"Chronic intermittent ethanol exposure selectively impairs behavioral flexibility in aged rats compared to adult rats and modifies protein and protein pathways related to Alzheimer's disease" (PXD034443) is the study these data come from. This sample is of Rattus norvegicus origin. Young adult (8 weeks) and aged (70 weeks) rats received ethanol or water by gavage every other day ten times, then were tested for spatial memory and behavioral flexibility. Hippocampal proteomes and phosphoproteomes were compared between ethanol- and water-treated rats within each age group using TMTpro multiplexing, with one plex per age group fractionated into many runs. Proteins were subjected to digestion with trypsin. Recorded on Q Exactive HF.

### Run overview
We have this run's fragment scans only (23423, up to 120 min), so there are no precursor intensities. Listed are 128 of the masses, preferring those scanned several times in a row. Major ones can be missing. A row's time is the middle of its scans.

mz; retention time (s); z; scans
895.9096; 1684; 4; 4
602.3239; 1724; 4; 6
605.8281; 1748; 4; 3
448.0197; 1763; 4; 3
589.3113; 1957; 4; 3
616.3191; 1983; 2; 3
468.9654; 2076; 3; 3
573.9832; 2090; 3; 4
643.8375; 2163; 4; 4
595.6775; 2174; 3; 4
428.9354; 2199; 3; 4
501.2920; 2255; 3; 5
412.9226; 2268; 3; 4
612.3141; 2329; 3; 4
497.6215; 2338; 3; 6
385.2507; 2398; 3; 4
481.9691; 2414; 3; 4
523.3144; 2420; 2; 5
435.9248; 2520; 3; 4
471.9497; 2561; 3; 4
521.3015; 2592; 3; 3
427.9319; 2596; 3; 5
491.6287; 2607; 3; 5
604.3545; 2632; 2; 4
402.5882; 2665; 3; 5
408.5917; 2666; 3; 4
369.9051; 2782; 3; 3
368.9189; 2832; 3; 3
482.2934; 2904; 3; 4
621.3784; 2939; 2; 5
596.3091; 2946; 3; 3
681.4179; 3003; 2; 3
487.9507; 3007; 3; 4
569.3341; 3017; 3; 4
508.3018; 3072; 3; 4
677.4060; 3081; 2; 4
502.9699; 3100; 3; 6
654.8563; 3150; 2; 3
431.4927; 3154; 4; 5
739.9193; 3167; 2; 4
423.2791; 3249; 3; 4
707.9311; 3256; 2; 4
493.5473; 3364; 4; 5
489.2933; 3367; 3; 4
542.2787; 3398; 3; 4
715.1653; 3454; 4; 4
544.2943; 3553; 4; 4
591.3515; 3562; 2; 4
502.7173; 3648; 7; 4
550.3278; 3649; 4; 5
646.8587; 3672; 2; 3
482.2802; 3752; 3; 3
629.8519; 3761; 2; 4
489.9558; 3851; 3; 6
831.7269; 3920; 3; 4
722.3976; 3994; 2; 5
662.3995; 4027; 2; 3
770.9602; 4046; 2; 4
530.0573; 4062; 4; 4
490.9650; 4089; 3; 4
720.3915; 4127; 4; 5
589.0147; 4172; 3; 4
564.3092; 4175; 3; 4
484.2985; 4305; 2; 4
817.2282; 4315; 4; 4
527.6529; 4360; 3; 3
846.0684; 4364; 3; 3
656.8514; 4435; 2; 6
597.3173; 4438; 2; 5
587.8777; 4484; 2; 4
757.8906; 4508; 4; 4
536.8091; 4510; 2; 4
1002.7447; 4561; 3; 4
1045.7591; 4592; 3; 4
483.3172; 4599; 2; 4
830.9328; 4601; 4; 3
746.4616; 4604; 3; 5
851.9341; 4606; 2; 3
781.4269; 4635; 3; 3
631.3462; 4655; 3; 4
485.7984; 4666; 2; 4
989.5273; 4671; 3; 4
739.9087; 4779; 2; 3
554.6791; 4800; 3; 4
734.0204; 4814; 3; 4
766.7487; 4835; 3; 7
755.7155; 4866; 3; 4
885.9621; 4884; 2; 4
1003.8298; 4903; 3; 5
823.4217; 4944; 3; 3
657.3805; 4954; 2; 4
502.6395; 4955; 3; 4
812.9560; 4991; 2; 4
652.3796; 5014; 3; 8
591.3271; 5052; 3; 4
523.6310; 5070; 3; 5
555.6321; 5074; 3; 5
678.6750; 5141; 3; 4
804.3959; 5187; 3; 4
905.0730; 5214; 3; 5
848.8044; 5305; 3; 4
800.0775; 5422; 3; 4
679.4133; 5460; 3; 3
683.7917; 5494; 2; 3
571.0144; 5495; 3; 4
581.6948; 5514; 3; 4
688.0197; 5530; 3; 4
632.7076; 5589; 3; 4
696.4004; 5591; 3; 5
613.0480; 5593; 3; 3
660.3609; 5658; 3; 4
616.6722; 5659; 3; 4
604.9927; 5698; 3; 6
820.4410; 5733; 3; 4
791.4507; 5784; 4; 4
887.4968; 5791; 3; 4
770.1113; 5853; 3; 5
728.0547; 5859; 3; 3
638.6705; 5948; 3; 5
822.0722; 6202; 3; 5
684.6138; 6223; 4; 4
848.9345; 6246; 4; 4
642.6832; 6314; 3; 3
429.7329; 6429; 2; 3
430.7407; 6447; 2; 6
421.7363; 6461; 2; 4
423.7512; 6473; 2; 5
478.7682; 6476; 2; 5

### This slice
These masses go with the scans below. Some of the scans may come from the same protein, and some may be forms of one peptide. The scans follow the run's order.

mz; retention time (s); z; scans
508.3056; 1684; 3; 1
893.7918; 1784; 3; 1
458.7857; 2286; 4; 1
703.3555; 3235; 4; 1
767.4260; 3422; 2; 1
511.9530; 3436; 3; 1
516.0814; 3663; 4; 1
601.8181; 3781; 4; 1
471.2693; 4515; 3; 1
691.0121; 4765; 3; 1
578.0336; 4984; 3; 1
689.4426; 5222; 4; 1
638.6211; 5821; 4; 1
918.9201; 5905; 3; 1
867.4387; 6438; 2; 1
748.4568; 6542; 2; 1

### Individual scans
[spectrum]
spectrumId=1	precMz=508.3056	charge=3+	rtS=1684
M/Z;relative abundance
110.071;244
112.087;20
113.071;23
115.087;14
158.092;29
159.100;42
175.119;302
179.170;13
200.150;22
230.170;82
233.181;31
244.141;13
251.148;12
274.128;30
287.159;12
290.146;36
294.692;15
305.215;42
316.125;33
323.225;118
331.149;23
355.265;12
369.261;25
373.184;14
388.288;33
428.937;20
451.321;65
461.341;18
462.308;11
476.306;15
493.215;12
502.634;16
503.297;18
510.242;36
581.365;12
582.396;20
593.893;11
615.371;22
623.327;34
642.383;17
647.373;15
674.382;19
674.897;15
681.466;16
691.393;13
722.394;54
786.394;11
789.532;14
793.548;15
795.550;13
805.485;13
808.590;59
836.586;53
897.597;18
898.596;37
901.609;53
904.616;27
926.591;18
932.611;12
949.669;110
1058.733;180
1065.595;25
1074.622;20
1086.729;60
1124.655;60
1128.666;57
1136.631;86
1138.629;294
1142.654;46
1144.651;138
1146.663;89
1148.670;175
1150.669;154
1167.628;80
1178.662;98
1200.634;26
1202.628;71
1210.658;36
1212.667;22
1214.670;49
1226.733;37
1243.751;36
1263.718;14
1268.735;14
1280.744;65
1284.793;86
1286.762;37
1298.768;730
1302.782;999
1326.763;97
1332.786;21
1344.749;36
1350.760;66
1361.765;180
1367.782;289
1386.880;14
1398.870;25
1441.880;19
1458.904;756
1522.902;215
Best candidate: (+304.21)-K(+304.21)VLHM(+15.99)DR, 90%
Ion assignments: immonium H = 110.07 | immonium R-NH3 = 112.09 | y1-NH3 = 158.09 | y1 = 175.12 | y2 = 290.15 | whole tag = 305.22 | b1²⁺ = 369.26 | y3-CH4SO = 373.18 | parent-NH3³⁺ = 502.63 | y4-CH4SO = 510.24 | y5-CH4SO = 623.33 | b6²⁺ = 674.90 | y6-CH4SO = 722.39 | y6 = 786.39 | a2 = 808.59 | b2 = 836.59 | b3 = 949.67 | a4 = 1058.73 | b4 = 1086.73 | b6-CH4SO = 1284.79 | parent = 1522.90

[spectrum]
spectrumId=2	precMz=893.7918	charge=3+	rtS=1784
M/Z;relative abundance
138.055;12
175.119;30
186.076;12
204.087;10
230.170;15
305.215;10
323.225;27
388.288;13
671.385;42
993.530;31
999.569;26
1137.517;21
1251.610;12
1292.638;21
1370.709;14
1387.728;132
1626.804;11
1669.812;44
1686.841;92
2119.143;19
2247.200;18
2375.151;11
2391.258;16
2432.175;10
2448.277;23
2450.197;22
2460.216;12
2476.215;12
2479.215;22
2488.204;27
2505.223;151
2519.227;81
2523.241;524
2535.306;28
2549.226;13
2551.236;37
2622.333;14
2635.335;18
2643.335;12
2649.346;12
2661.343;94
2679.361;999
Best candidate: GSSGGSGAK(+304.21)PSDTASEATRPATLNR, 90%
Ion assignments: y1 = 175.12 | whole tag = 305.22 | y6 = 671.39 | b9 = 993.53 | y9 = 999.57 | b12 = 1292.64 | y13-NH3 = 1370.71 | y13 = 1387.73 | y16-NH3 = 1669.81 | y16 = 1686.84 | y17 = 2119.14 | y19 = 2247.20 | y21 = 2391.26 | y22 = 2448.28 | b24-NH3 = 2488.20 | y23 = 2535.31 | y24 = 2622.33 | parent = 2679.36

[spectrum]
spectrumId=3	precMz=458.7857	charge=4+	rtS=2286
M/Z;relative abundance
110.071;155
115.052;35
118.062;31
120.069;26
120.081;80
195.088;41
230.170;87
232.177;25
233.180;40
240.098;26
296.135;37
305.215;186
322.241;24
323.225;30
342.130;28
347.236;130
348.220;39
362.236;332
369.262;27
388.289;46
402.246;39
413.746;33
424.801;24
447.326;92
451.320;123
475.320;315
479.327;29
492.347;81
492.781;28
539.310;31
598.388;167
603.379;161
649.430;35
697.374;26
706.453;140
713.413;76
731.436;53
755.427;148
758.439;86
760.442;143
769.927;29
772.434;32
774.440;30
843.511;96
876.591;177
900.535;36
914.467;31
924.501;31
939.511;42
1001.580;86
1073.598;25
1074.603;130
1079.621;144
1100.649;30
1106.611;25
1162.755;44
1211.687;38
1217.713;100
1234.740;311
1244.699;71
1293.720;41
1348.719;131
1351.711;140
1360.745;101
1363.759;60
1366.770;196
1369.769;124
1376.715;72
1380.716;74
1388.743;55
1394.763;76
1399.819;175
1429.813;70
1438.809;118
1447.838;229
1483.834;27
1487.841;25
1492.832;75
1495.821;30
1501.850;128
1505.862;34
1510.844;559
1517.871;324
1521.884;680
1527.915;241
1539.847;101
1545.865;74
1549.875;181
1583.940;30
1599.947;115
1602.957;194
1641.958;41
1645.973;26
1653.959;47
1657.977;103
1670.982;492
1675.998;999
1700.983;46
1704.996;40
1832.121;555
Best candidate: (+304.21)-K(+304.21)RPEDFK(+304.21), 90%
Ion assignments: immonium F = 120.08 | whole tag = 305.22 | b1²⁺ = 369.26 | y1 = 451.32 | y6-H2O²⁺ = 539.31 | y2 = 598.39 | y3 = 713.41 | b2-NH3 = 876.59 | y5 = 939.51 | b5-NH3 = 1217.71 | b5 = 1234.74 | parent = 1832.12

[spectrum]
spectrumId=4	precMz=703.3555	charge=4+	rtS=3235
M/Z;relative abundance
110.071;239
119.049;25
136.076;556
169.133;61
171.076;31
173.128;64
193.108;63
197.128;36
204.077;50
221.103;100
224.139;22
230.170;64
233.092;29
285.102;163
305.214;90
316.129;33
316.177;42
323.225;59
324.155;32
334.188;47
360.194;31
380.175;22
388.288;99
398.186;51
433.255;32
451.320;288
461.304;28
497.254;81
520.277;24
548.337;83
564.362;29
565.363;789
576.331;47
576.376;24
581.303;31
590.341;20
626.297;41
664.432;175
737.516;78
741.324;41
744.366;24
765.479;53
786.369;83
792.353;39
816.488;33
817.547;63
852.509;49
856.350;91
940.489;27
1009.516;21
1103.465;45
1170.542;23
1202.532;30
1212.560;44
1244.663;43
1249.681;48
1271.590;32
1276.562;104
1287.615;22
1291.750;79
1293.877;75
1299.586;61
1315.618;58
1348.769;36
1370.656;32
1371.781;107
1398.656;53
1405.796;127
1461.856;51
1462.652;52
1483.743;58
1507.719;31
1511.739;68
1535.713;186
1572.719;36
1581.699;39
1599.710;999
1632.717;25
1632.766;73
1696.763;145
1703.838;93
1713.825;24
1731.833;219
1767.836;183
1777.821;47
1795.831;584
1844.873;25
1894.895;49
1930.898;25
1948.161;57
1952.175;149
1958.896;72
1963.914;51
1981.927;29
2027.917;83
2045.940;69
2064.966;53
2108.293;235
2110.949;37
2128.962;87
Best candidate: HM(+15.99)LVEDDYTRPPEPVYSTVNK(+304.21), 95%
Ion assignments: immonium H = 110.07 | immonium Y = 136.08 | PV-CO internal = 169.13 | PV internal = 197.13 | b2-CH4SO = 221.10 | b2 = 285.10 | whole tag = 305.21 | PPE internal = 324.16 | b3-CH4SO = 334.19 | M(+15.99)LV internal = 360.19 | b3-H2O = 380.18 | b3 = 398.19 | b4-CH4SO = 433.26 | y1 = 451.32 | b4 = 497.25 | PPEPV internal = 520.28 | y2-NH3 = 548.34 | y2 = 565.36 | b5 = 626.30 | y3 = 664.43 | b6 = 741.32 | y4 = 765.48 | b7-CH4SO = 792.35 | y5 = 852.51 | b7 = 856.35 | b10-CH4SO = 1212.56 | b10 = 1276.56 | b13-CH4SO = 1535.71 | b13-H2O = 1581.70 | b13 = 1599.71 | b14-CH4SO = 1632.77 | b14 = 1696.76 | b15-CH4SO = 1731.83 | a15 = 1767.84 | b15-H2O = 1777.82 | b15 = 1795.83 | b16-CH4SO = 1894.90 | a16 = 1930.90 | b16 = 1958.90 | b17-CH4SO = 1981.93 | b17-H2O = 2027.92 | b17 = 2045.94 | b18-H2O = 2128.96

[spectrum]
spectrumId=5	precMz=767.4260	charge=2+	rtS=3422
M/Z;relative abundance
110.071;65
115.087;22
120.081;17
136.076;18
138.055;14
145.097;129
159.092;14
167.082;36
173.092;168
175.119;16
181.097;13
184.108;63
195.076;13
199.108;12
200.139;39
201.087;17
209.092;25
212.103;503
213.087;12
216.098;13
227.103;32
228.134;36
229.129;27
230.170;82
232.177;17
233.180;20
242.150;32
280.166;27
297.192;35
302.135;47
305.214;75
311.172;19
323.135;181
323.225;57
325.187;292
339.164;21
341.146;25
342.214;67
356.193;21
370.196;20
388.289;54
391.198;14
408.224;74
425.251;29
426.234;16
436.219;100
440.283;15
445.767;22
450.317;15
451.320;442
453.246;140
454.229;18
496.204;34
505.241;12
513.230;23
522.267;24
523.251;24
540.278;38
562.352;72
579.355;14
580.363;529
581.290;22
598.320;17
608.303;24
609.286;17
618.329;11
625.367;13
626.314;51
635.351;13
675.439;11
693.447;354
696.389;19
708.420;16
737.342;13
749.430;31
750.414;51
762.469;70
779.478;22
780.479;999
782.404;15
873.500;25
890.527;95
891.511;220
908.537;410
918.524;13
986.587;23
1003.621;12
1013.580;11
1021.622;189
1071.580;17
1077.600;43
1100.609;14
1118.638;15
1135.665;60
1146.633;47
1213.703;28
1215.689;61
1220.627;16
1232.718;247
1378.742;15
Best candidate: TAEPNLQSLEK(+304.21), 99%
Ion assignments: a2 = 145.10 | b2 = 173.09 | PN-CO internal = 184.11 | EP-CO internal = 199.11 | NL-CO internal = 200.14 | AE internal = 201.09 | EP-H2O internal = 209.09 | PN internal = 212.10 | QS internal = 216.10 | EP internal = 227.10 | NL internal = 228.13 | LQ internal = 242.15 | b3 = 302.14 | whole tag = 305.21 | EPN-H2O internal = 323.14 | PNL internal = 325.19 | EPN internal = 341.15 | NLQ internal = 356.19 | y5-H2O²⁺ = 445.77 | y1 = 451.32 | PNLQ internal = 453.25 | EPNL internal = 454.23 | b5-NH3 = 496.20 | b5 = 513.23 | PNLQS internal = 540.28 | y2-H2O = 562.35 | y2 = 580.36 | a6 = 598.32 | b6-H2O = 608.30 | b6-NH3 = 609.29 | b6 = 626.31 | y3-H2O = 675.44 | y3 = 693.45 | b7-NH3 = 737.34 | y4-H2O = 762.47 | y4 = 780.48 | y5-H2O = 890.53 | y5-NH3 = 891.51 | y5 = 908.54 | y6 = 1021.62 | y7-NH3 = 1118.64 | y7 = 1135.67 | y8-NH3 = 1215.69 | y8 = 1232.72

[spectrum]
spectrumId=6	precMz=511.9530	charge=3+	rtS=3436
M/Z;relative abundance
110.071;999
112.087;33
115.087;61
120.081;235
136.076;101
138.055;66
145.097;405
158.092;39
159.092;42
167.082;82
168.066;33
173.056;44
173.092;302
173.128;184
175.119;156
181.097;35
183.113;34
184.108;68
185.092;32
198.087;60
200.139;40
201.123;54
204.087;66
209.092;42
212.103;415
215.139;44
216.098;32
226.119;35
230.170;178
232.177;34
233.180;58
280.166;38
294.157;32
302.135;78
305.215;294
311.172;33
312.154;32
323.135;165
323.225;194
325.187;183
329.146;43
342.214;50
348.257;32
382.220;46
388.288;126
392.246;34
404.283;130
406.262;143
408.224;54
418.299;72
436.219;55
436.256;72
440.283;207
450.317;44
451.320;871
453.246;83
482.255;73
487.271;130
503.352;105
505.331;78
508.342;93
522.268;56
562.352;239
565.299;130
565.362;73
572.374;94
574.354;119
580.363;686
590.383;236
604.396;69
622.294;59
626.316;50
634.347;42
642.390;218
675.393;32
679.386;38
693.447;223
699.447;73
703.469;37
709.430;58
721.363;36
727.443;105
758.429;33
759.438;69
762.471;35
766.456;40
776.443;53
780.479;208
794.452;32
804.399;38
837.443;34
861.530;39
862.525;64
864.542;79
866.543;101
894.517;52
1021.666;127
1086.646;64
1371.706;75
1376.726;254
The same neutral mass as scan 5, at another charge and at about the same time. The peaks in common include that scan's b2, b3, b6, y1, y2, y3 and y4.
Best candidate: TAEPNLQSLEK(+304.21), 99%
Ion assignments: a2 = 145.10 | b2 = 173.09 | b3 = 302.14 | whole tag = 305.22 | PNL internal = 325.19 | y1 = 451.32 | PNLQ internal = 453.25 | y2-H2O = 562.35 | y2 = 580.36 | b6 = 626.32 | y3 = 693.45 | y4-H2O = 762.47 | y4 = 780.48

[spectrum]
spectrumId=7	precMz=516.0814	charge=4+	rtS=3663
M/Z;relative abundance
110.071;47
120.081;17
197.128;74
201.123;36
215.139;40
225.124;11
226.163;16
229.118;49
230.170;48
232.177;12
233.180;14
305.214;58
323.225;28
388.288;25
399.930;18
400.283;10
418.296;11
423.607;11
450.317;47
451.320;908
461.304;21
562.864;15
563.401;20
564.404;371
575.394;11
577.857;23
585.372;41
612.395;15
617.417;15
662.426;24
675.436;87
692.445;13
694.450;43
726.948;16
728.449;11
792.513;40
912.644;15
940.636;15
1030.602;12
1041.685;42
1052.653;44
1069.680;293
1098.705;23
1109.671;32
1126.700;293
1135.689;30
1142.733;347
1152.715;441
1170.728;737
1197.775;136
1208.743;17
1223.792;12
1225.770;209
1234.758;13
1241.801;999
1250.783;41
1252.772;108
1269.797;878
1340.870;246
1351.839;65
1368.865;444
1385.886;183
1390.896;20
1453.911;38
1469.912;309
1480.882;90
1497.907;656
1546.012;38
Best candidate: (+304.21)-RRPILETVVEIK(+304.21), 99%
Ion assignments: TV internal = 201.12 | y1²⁺ = 226.16 | VE internal = 229.12 | whole tag = 305.21 | y1 = 451.32 | y2 = 564.40 | b2 = 617.42 | y3-H2O = 675.44 | y4 = 792.51 | a5 = 912.64 | b5 = 940.64 | a6 = 1041.69 | b6-NH3 = 1052.65 | b6 = 1069.68 | a7 = 1142.73 | b7-H2O = 1152.72 | b7 = 1170.73 | y8 = 1234.76 | a8 = 1241.80 | b8-NH3 = 1252.77 | b8 = 1269.80 | a9 = 1340.87 | b9-NH3 = 1351.84 | b9 = 1368.87 | a10 = 1469.91 | b10-NH3 = 1480.88 | b10 = 1497.91

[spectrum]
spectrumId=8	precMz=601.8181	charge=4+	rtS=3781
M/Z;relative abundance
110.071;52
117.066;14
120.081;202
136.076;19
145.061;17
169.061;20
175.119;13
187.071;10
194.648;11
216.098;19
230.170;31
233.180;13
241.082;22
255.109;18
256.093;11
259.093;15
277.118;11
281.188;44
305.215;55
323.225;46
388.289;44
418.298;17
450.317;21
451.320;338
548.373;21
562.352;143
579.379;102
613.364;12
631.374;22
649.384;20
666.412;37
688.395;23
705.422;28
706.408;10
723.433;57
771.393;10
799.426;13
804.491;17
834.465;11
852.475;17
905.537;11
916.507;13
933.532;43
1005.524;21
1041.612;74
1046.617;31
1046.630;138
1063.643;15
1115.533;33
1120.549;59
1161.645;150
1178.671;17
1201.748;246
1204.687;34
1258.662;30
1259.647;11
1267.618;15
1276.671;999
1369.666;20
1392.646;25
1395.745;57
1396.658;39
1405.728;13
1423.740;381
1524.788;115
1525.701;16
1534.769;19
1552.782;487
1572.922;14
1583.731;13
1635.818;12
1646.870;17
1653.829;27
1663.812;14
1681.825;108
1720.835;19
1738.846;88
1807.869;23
Best candidate: (+304.21)-TRLEELDDFEEGSQK(+304.21), 99%
Ion assignments: GS-CO internal = 117.07 | immonium F = 120.08 | GS internal = 145.06 | EG-H2O internal = 169.06 | EG internal = 187.07 | SQ internal = 216.10 | EE-H2O internal = 241.08 | EE internal = 259.09 | FE internal = 277.12 | whole tag = 305.22 | y1 = 451.32 | y2-NH3 = 562.35 | y2 = 579.38 | y3-NH3 = 649.38 | y3 = 666.41 | y4-H2O = 705.42 | y4-NH3 = 706.41 | y4 = 723.43 | b4 = 804.49 | y5-H2O = 834.47 | y5 = 852.48 | a5 = 905.54 | b5-NH3 = 916.51 | b5 = 933.53 | b6 = 1046.62 | b7 = 1161.65 | b8-H2O = 1258.66 | b8-NH3 = 1259.65 | b8 = 1276.67 | a9 = 1395.75 | b9-H2O = 1405.73 | b9 = 1423.74 | a10 = 1524.79 | b10-H2O = 1534.77 | b10 = 1552.78 | y11-NH3 = 1583.73 | a11 = 1653.83 | b11-H2O = 1663.81 | b11 = 1681.83 | b12-H2O = 1720.84 | b12 = 1738.85 | b13-H2O = 1807.87

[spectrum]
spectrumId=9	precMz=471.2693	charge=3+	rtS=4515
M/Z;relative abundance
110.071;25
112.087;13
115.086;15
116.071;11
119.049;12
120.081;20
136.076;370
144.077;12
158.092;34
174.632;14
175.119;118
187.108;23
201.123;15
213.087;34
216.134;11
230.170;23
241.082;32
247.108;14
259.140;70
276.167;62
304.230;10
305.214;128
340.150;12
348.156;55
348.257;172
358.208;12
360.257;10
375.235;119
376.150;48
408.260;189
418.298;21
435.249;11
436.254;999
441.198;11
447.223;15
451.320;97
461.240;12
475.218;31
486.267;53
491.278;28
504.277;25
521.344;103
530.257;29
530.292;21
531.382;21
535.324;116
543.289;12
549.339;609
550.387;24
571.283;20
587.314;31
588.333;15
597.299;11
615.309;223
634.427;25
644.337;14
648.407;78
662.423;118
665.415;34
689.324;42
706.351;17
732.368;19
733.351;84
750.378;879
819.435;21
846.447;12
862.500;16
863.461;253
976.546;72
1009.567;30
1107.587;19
Best candidate: (+304.21)-MLLYT(-18.01)EVTR, 85%
Ion assignments: immonium R-NH3 = 112.09 | immonium Y = 136.08 | y1-NH3 = 158.09 | y1 = 175.12 | VT internal = 201.12 | T(-18.01)E internal = 213.09 | YT(-18.01) internal = 247.11 | y2-NH3 = 259.14 | y2 = 276.17 | whole tag = 305.21 | y3-NH3 = 358.21 | y3 = 375.24 | YT(-18.01)E internal = 376.15 | a1 = 408.26 | b1 = 436.25 | YT(-18.01)EV internal = 475.22 | y4-H2O = 486.27 | y4 = 504.28 | a2 = 521.34 | b2 = 549.34 | y5 = 587.31 | a3 = 634.43 | b3 = 662.42 | y6-H2O = 732.37 | y6-NH3 = 733.35 | y6 = 750.38 | y7 = 863.46 | y8 = 976.55

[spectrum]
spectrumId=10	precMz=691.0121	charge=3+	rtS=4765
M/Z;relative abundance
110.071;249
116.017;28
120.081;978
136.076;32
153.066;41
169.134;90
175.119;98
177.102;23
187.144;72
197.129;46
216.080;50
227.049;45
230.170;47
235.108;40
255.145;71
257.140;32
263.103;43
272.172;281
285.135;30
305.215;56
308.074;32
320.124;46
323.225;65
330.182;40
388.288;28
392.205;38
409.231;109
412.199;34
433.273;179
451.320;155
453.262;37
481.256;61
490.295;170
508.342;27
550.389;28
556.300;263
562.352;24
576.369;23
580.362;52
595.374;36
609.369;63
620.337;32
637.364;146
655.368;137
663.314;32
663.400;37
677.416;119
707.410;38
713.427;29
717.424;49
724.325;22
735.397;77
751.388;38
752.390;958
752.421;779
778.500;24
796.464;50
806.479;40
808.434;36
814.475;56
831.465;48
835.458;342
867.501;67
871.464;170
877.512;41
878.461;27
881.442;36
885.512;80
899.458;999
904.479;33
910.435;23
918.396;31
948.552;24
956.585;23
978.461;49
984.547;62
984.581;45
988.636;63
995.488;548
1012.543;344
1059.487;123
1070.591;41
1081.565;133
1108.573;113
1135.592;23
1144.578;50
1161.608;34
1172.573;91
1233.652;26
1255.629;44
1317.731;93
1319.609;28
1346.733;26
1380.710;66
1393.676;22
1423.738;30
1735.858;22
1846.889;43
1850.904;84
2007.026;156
Best candidate: (+304.21)-QGFDFLC(+57.02)M(+15.99)PVFHPR, 99%
Ion assignments: immonium H = 110.07 | immonium F = 120.08 | PV-CO internal = 169.13 | y1 = 175.12 | PV internal = 197.13 | FD-CO internal = 235.11 | y2-NH3 = 255.15 | FH-CO internal = 257.14 | FD internal = 263.10 | y2 = 272.17 | FH internal = 285.14 | whole tag = 305.22 | C(+57.02)M(+15.99) internal = 308.07 | GFD internal = 320.12 | y3-NH3 = 392.21 | y3 = 409.23 | b1 = 433.27 | PVFH internal = 481.26 | b2 = 490.30 | y4 = 556.30 | a3 = 609.37 | b3-NH3 = 620.34 | b3 = 637.36 | y5 = 655.37 | y6-NH3 = 735.40 | b4 = 752.39 | y6 = 752.42 | y7-CH4SO = 835.46 | a5 = 871.46 | b5-H2O = 881.44 | b5 = 899.46 | a6 = 984.55 | y8-CH4SO = 995.49 | b6 = 1012.54 | y8 = 1059.49 | y9-CH4SO = 1108.57 | a7 = 1144.58 | b7 = 1172.57 | b8 = 1319.61 | b12-CH4SO = 1735.86

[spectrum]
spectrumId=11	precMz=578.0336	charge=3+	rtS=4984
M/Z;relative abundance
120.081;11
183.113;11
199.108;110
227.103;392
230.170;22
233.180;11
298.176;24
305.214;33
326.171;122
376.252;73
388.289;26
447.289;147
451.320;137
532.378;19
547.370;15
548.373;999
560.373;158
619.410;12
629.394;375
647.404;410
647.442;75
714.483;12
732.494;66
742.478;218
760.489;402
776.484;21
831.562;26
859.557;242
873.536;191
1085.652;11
Best candidate: (+304.21)-AAISLVPEVPK(+304.21), 99%
Ion assignments: PE-CO internal = 199.11 | PE internal = 227.10 | whole tag = 305.21 | VPE internal = 326.17 | b1 = 376.25 | b2 = 447.29 | y1 = 451.32 | a3 = 532.38 | y2 = 548.37 | b3 = 560.37 | a4 = 619.41 | b4-H2O = 629.39 | b4 = 647.40 | y3 = 647.44 | a5 = 732.49 | b5-H2O = 742.48 | b5 = 760.49 | y4 = 776.48 | a6 = 831.56 | b6 = 859.56 | y5 = 873.54 | b8 = 1085.65

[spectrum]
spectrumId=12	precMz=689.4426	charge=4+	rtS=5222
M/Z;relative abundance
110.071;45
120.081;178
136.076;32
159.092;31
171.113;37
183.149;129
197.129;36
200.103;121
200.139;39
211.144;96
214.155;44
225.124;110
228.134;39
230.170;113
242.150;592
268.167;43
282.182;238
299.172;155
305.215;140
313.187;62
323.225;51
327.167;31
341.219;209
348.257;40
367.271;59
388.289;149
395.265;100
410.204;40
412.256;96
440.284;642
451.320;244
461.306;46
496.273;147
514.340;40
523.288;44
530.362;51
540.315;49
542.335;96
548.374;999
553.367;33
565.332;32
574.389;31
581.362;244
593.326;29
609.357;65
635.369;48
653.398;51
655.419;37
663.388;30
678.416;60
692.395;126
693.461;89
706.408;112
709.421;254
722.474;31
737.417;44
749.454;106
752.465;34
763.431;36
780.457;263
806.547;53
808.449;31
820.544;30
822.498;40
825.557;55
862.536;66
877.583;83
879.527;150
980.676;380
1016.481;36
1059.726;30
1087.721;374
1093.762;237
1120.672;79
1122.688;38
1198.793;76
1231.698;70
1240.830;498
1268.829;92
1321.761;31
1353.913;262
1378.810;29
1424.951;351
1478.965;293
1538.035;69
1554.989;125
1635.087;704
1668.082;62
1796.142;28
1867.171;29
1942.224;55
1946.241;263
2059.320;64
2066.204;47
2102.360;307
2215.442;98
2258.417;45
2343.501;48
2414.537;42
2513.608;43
Best candidate: (+304.21)-LQVAQLYPIAIFIK(+304.21)PK(+304.21), 99%
Ion assignments: immonium F = 120.08 | immonium Y = 136.08 | PIA internal = 282.18 | QVA internal = 299.17 | whole tag = 305.22 | AQL internal = 313.19 | PIAI internal = 395.27 | VAQL internal = 412.26 | y1 = 451.32 | y2-H2O = 530.36 | PIAIF internal = 542.34 | y2 = 548.37 | PIAIFI internal = 655.42 | FIK(+304.21) internal = 693.46 | IFIK(+304.21) internal = 806.55 | y3 = 980.68 | y4 = 1093.76 | b7 = 1120.67 | y5 = 1240.83 | y6 = 1353.91 | y7 = 1424.95 | y8 = 1538.04 | y9 = 1635.09

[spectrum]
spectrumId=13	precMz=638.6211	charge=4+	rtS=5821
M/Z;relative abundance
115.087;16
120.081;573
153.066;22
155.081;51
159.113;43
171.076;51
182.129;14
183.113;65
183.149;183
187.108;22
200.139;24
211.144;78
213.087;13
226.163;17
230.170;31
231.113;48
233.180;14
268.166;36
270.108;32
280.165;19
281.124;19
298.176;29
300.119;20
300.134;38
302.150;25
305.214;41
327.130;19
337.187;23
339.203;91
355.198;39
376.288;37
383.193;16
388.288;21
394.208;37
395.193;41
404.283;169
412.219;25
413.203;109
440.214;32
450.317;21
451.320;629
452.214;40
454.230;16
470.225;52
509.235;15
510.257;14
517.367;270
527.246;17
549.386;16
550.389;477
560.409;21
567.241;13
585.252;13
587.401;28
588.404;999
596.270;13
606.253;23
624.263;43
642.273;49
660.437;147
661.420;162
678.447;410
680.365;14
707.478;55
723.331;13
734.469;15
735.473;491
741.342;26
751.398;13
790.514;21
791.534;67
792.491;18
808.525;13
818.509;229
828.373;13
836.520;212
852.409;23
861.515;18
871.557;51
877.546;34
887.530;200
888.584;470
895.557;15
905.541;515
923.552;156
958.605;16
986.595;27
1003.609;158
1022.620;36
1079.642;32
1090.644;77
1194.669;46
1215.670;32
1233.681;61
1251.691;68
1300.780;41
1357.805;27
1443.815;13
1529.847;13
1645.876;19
Best candidate: (+304.21)-VLAFTSVGDGPLSDPIQVK(+304.21), 99%
Ion assignments: immonium F = 120.08 | GP internal = 155.08 | SV-CO internal = 159.11 | PL-CO internal = 183.15 | SV internal = 187.11 | PL internal = 211.14 | DP internal = 213.09 | y1²⁺ = 226.16 | GPL internal = 268.17 | DGP internal = 270.11 | PLS-H2O internal = 280.17 | PLS internal = 298.18 | SDP internal = 300.12 | whole tag = 305.21 | GDGP internal = 327.13 | PIQ internal = 339.20 | GPLS internal = 355.20 | a1 = 376.29 | DGPL internal = 383.19 | b1 = 404.28 | PLSD internal = 413.20 | y1 = 451.32 | DPIQ internal = 454.23 | PLSDP internal = 510.26 | b2 = 517.37 | y2 = 550.39 | a3 = 560.41 | b3 = 588.40 | y3-H2O = 660.44 | y3-NH3 = 661.42 | y3 = 678.45 | a4 = 707.48 | b4 = 735.47 | y4 = 791.53 | a5 = 808.53 | b5-H2O = 818.51 | b5 = 836.52 | y5-NH3 = 871.56 | y5 = 888.58 | a6 = 895.56 | b6-H2O = 905.54 | b6 = 923.55 | y6 = 1003.61 | b7 = 1022.62 | b8 = 1079.64 | y7 = 1090.64 | b9 = 1194.67 | b10-H2O = 1233.68 | b10 = 1251.69 | y9 = 1300.78 | y10 = 1357.81 | b12-H2O = 1443.82 | y12 = 1529.85 | b14-H2O = 1645.88

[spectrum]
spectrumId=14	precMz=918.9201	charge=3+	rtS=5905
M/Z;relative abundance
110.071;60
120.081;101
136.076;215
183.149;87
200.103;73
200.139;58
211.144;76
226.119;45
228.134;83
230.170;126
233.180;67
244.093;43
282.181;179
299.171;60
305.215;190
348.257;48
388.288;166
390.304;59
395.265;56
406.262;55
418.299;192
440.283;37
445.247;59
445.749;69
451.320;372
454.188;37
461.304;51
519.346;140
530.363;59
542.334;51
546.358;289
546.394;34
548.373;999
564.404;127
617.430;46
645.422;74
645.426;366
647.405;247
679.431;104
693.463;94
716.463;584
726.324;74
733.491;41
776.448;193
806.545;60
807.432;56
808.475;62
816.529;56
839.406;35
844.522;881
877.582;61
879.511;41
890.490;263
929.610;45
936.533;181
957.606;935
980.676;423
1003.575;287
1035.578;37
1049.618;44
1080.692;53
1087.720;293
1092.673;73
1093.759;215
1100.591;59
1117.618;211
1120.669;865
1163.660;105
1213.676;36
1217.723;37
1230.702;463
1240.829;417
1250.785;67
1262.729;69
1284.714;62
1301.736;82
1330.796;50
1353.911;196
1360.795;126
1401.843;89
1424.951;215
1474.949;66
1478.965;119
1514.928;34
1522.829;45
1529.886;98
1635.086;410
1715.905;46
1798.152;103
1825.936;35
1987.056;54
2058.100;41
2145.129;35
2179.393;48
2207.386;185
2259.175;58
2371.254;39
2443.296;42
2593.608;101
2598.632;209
The same neutral mass as scan 12, in a different charge state, but 11 min later. Shared peaks include that scan's y1, y2, y3, y4, y5, y6, y7 and y9.
Best candidate: (+304.21)-LQVAQLYPIAIFIK(+304.21)PK(+304.21), 99%
Ion assignments: immonium F = 120.08 | immonium Y = 136.08 | PI-CO internal = 183.15 | AQ internal = 200.10 | QV-CO internal = 200.14 | PI internal = 211.14 | QV internal = 228.13 | PIA internal = 282.18 | QVA internal = 299.17 | whole tag = 305.22 | a1 = 390.30 | PIAI internal = 395.27 | b1 = 418.30 | YPIA internal = 445.25 | y1 = 451.32 | y2-H2O = 530.36 | PIAIF internal = 542.33 | b2 = 546.36 | IK(+304.21) internal = 546.39 | y2 = 548.37 | a3 = 617.43 | b3 = 645.43 | FIK(+304.21) internal = 693.46 | b4 = 716.46 | IFIK(+304.21) internal = 806.55 | a5 = 816.53 | b5 = 844.52 | a6 = 929.61 | b6 = 957.61 | y3 = 980.68 | a7 = 1092.67 | y4 = 1093.76 | b7 = 1120.67 | b8 = 1217.72 | y5 = 1240.83 | b9 = 1330.80 | y6 = 1353.91 | b10 = 1401.84 | y7 = 1424.95 | b11 = 1514.93 | y9 = 1635.09 | y10 = 1798.15 | a14 = 2179.39 | b14 = 2207.39

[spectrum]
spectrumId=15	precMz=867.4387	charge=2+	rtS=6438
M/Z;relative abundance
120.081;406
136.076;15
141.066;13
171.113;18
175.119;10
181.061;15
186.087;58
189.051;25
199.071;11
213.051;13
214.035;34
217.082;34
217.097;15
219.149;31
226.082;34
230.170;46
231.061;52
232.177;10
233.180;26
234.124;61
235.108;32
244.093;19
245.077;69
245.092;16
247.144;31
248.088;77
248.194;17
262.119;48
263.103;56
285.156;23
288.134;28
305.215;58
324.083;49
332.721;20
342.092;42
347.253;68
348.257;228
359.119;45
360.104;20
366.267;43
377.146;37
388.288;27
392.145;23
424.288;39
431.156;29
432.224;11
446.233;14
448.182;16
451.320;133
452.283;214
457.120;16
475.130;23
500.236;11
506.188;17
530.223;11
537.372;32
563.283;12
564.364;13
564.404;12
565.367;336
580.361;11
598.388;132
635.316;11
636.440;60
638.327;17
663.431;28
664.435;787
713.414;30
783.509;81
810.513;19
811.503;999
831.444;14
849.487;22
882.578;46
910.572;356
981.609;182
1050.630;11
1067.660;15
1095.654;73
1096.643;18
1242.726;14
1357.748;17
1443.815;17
Best candidate: (+304.21)-FLVFVANFDEND, 99%
Ion assignments: immonium F = 120.08 | VA internal = 171.11 | AN internal = 186.09 | DE-CO internal = 217.08 | VF-CO internal = 219.15 | EN-H2O internal = 226.08 | y2-NH3 = 231.06 | NF-CO internal = 234.12 | FD-CO internal = 235.11 | EN internal = 244.09 | DE internal = 245.08 | VF internal = 247.14 | y2 = 248.09 | NF internal = 262.12 | FD internal = 263.10 | VAN internal = 285.16 | whole tag = 305.22 | y3-H2O = 359.12 | y3-NH3 = 360.10 | NFD internal = 377.15 | FDE internal = 392.15 | a1 = 424.29 | FVAN internal = 432.22 | ANFD internal = 448.18 | b1 = 452.28 | y4-NH3 = 475.13 | NFDE internal = 506.19 | a2 = 537.37 | b2 = 565.37 | a3 = 636.44 | b3 = 664.44 | a4 = 783.51 | b4 = 811.50 | a5 = 882.58 | b5 = 910.57 | b6 = 981.61 | a7 = 1067.66 | b7 = 1095.65 | b8 = 1242.73 | b9 = 1357.75

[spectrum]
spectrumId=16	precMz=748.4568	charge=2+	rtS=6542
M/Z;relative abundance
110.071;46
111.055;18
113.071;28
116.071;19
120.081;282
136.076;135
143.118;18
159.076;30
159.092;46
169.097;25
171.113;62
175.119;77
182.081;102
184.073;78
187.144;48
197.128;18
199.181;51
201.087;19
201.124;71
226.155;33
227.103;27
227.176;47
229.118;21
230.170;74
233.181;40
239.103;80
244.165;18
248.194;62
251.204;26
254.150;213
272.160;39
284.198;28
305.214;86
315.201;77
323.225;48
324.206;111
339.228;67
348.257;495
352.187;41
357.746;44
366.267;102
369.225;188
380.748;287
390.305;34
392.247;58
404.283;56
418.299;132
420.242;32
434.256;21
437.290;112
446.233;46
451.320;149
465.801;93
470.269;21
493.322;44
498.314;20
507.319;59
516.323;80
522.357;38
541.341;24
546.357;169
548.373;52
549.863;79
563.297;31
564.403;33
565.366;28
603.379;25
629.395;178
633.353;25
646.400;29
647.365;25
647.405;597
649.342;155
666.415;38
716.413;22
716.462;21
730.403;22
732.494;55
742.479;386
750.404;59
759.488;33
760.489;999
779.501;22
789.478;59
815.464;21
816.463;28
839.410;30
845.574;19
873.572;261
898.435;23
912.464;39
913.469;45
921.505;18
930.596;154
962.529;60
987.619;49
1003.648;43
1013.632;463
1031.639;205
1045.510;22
Best candidate: (+304.21)-LQTLLGTLLGY, 99%
Ion assignments: immonium Y = 136.08 | LG-CO internal = 143.12 | GT internal = 159.08 | LG internal = 171.11 | y1 = 182.08 | LL-CO internal = 199.18 | LL internal = 227.18 | y2 = 239.10 | LGT-H2O internal = 254.15 | LGT internal = 272.16 | LLG internal = 284.20 | whole tag = 305.21 | y3 = 352.19 | a1 = 390.31 | b1 = 418.30 | b2 = 546.36 | b3-H2O = 629.40 | b3 = 647.41 | a4 = 732.49 | b4-H2O = 742.48 | b4 = 760.49 | a5 = 845.57 | b5 = 873.57 | b6 = 930.60 | a7 = 1003.65 | b7-H2O = 1013.63 | b7 = 1031.64

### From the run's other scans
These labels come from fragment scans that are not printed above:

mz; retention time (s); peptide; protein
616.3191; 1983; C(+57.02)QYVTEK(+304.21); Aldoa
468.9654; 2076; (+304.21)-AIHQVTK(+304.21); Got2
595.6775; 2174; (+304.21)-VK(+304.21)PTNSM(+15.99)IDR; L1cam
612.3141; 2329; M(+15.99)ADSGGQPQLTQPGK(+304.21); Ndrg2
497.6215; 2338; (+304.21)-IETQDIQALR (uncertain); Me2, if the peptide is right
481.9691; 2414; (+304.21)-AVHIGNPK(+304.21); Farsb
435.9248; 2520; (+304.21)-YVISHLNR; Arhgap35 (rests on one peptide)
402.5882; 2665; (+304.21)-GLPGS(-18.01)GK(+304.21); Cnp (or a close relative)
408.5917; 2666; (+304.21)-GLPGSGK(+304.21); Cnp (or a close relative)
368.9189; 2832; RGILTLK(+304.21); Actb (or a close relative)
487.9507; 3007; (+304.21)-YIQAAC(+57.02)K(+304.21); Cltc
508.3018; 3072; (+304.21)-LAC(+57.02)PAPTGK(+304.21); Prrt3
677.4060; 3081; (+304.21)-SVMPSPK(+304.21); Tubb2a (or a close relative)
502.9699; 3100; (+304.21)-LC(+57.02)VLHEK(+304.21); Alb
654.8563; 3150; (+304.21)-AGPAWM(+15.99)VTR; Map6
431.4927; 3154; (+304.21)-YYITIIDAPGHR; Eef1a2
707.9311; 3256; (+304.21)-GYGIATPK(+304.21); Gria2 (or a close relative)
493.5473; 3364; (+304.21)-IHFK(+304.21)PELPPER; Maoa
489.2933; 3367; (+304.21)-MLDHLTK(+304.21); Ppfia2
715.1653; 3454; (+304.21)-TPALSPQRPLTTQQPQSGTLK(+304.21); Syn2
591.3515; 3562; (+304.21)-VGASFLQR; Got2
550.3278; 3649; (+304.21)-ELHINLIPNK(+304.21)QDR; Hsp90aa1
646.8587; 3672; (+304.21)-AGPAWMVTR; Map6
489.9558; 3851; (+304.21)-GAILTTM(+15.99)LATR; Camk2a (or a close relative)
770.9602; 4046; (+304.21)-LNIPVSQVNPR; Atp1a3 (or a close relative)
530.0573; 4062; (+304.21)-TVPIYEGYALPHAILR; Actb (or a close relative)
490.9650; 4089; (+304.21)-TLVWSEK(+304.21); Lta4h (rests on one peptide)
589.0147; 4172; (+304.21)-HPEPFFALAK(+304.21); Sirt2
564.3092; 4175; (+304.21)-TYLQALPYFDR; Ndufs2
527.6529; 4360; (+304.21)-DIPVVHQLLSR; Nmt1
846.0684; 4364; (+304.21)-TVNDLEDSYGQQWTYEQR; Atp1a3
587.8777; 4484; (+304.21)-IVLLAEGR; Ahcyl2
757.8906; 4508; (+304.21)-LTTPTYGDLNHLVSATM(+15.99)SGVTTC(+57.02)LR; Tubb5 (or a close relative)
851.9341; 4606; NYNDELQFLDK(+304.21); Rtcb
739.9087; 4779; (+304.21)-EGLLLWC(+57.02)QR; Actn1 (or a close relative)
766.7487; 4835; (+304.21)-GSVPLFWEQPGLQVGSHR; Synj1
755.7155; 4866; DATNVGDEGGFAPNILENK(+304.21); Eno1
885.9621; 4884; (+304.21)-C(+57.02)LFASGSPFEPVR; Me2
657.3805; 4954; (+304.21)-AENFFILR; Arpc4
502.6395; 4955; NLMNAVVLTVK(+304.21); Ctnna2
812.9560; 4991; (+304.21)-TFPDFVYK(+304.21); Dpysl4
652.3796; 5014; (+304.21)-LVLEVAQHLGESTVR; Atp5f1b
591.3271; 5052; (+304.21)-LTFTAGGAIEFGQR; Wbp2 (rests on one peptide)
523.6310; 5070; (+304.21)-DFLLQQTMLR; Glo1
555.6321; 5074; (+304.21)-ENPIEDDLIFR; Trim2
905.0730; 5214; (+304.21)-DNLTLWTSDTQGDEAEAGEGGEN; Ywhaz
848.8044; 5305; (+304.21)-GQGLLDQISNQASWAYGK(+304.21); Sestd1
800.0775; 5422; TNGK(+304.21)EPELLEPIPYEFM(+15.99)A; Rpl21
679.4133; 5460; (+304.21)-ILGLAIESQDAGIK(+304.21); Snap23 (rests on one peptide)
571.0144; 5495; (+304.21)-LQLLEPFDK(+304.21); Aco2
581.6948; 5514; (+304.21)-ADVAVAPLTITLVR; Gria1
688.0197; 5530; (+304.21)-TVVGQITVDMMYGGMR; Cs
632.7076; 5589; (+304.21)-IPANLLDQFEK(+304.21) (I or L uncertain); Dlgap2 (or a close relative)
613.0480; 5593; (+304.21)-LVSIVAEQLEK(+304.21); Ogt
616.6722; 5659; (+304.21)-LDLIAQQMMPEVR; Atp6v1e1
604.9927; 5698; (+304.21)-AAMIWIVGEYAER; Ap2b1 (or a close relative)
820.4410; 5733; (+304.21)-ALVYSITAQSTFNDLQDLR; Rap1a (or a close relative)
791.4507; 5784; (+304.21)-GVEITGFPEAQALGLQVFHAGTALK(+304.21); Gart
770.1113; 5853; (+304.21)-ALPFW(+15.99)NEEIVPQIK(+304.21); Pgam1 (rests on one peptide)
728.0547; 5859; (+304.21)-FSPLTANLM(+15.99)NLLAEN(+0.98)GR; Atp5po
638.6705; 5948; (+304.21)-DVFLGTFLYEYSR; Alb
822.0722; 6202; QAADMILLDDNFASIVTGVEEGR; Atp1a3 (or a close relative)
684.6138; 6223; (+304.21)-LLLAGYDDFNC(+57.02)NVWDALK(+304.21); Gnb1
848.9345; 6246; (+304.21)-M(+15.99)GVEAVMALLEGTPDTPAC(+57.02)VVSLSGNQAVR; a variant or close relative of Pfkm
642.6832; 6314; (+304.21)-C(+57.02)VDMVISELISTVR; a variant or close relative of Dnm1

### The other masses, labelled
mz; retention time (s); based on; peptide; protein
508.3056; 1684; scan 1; (+304.21)-K(+304.21)VLHM(+15.99)DR; Gdi1
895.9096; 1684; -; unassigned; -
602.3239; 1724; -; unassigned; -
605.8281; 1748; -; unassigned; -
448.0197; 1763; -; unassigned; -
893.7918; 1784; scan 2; GSSGGSGAK(+304.21)PSDTASEATRPATLNR; Eif4g1
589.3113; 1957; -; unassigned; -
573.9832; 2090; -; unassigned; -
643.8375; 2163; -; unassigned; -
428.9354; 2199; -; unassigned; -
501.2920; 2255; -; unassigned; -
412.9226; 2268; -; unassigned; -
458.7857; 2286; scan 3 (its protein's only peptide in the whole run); (+304.21)-K(+304.21)RPEDFK(+304.21); Pdpk1 (rests on one peptide)
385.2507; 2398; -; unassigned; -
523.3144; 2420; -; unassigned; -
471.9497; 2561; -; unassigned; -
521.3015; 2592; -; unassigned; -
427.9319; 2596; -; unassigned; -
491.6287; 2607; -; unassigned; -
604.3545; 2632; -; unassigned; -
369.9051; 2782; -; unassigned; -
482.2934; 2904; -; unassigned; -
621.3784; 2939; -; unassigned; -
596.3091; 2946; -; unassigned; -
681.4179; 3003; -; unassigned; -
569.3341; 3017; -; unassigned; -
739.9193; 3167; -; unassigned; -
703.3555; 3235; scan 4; HM(+15.99)LVEDDYTRPPEPVYSTVNK(+304.21); Dlg2
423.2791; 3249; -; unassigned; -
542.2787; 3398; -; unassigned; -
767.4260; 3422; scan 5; TAEPNLQSLEK(+304.21); Ttyh3
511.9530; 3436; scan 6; TAEPNLQSLEK(+304.21); Ttyh3
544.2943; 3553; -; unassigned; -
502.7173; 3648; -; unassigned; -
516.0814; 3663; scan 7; (+304.21)-RRPILETVVEIK(+304.21); Dlg2
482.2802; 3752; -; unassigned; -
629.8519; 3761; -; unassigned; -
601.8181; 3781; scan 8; (+304.21)-TRLEELDDFEEGSQK(+304.21); Vps35l
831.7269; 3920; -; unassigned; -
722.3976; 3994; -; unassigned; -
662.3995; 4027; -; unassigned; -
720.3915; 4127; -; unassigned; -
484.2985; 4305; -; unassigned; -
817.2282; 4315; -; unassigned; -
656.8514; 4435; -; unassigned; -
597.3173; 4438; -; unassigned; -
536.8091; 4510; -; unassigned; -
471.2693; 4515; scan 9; (+304.21)-MLLYT(-18.01)EVTR; Gdi1
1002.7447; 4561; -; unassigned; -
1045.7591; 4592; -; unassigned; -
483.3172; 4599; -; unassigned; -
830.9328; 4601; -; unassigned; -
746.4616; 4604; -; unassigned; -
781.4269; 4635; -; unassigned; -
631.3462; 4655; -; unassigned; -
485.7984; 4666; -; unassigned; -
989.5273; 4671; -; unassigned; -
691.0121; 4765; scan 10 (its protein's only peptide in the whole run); (+304.21)-QGFDFLC(+57.02)M(+15.99)PVFHPR; Prmt5 (rests on one peptide)
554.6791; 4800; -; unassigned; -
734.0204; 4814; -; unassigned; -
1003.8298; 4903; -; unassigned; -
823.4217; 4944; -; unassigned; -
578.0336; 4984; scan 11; (+304.21)-AAISLVPEVPK(+304.21); Vps35l
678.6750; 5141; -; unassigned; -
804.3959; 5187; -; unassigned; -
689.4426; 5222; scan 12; (+304.21)-LQVAQLYPIAIFIK(+304.21)PK(+304.21); Dlg2
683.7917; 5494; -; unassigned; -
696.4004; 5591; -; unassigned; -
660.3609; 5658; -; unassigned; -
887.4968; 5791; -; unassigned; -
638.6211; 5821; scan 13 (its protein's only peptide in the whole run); (+304.21)-VLAFTSVGDGPLSDPIQVK(+304.21); Ptprs (rests on one peptide)
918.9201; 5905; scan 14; (+304.21)-LQVAQLYPIAIFIK(+304.21)PK(+304.21); Dlg2
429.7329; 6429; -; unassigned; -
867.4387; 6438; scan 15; (+304.21)-FLVFVANFDEND; Gdi1
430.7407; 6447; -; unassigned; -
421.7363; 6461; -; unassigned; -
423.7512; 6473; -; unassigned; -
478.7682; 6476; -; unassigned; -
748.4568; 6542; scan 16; (+304.21)-LQTLLGTLLGY; Ttyh3

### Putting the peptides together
- Scans 1, 9 and 15: 3 peptides of Rab GDP dissociation inhibitor alpha (Gdi1, P50398). These scans cover residues 29-35, 90-98 and 143-154 of its 447 residues.
- Scans 4, 7, 12 and 14: 3 peptides of Disks large homolog 2 (Dlg2, Q63622). These scans cover residues 184-195, 333-353 and 766-781 of its 852 residues.
- Scans 5, 6 and 16: 2 peptides of Protein tweety homolog (Ttyh3, A0A0G2K0W3). These scans cover residues 146-156 and 171-181 of its 526 residues.
- Scans 8 and 11: 2 peptides of VPS35 endosomal protein-sorting factor-like (Vps35l, Q5XI83). These scans cover residues 160-174 and 720-730 of its 936 residues.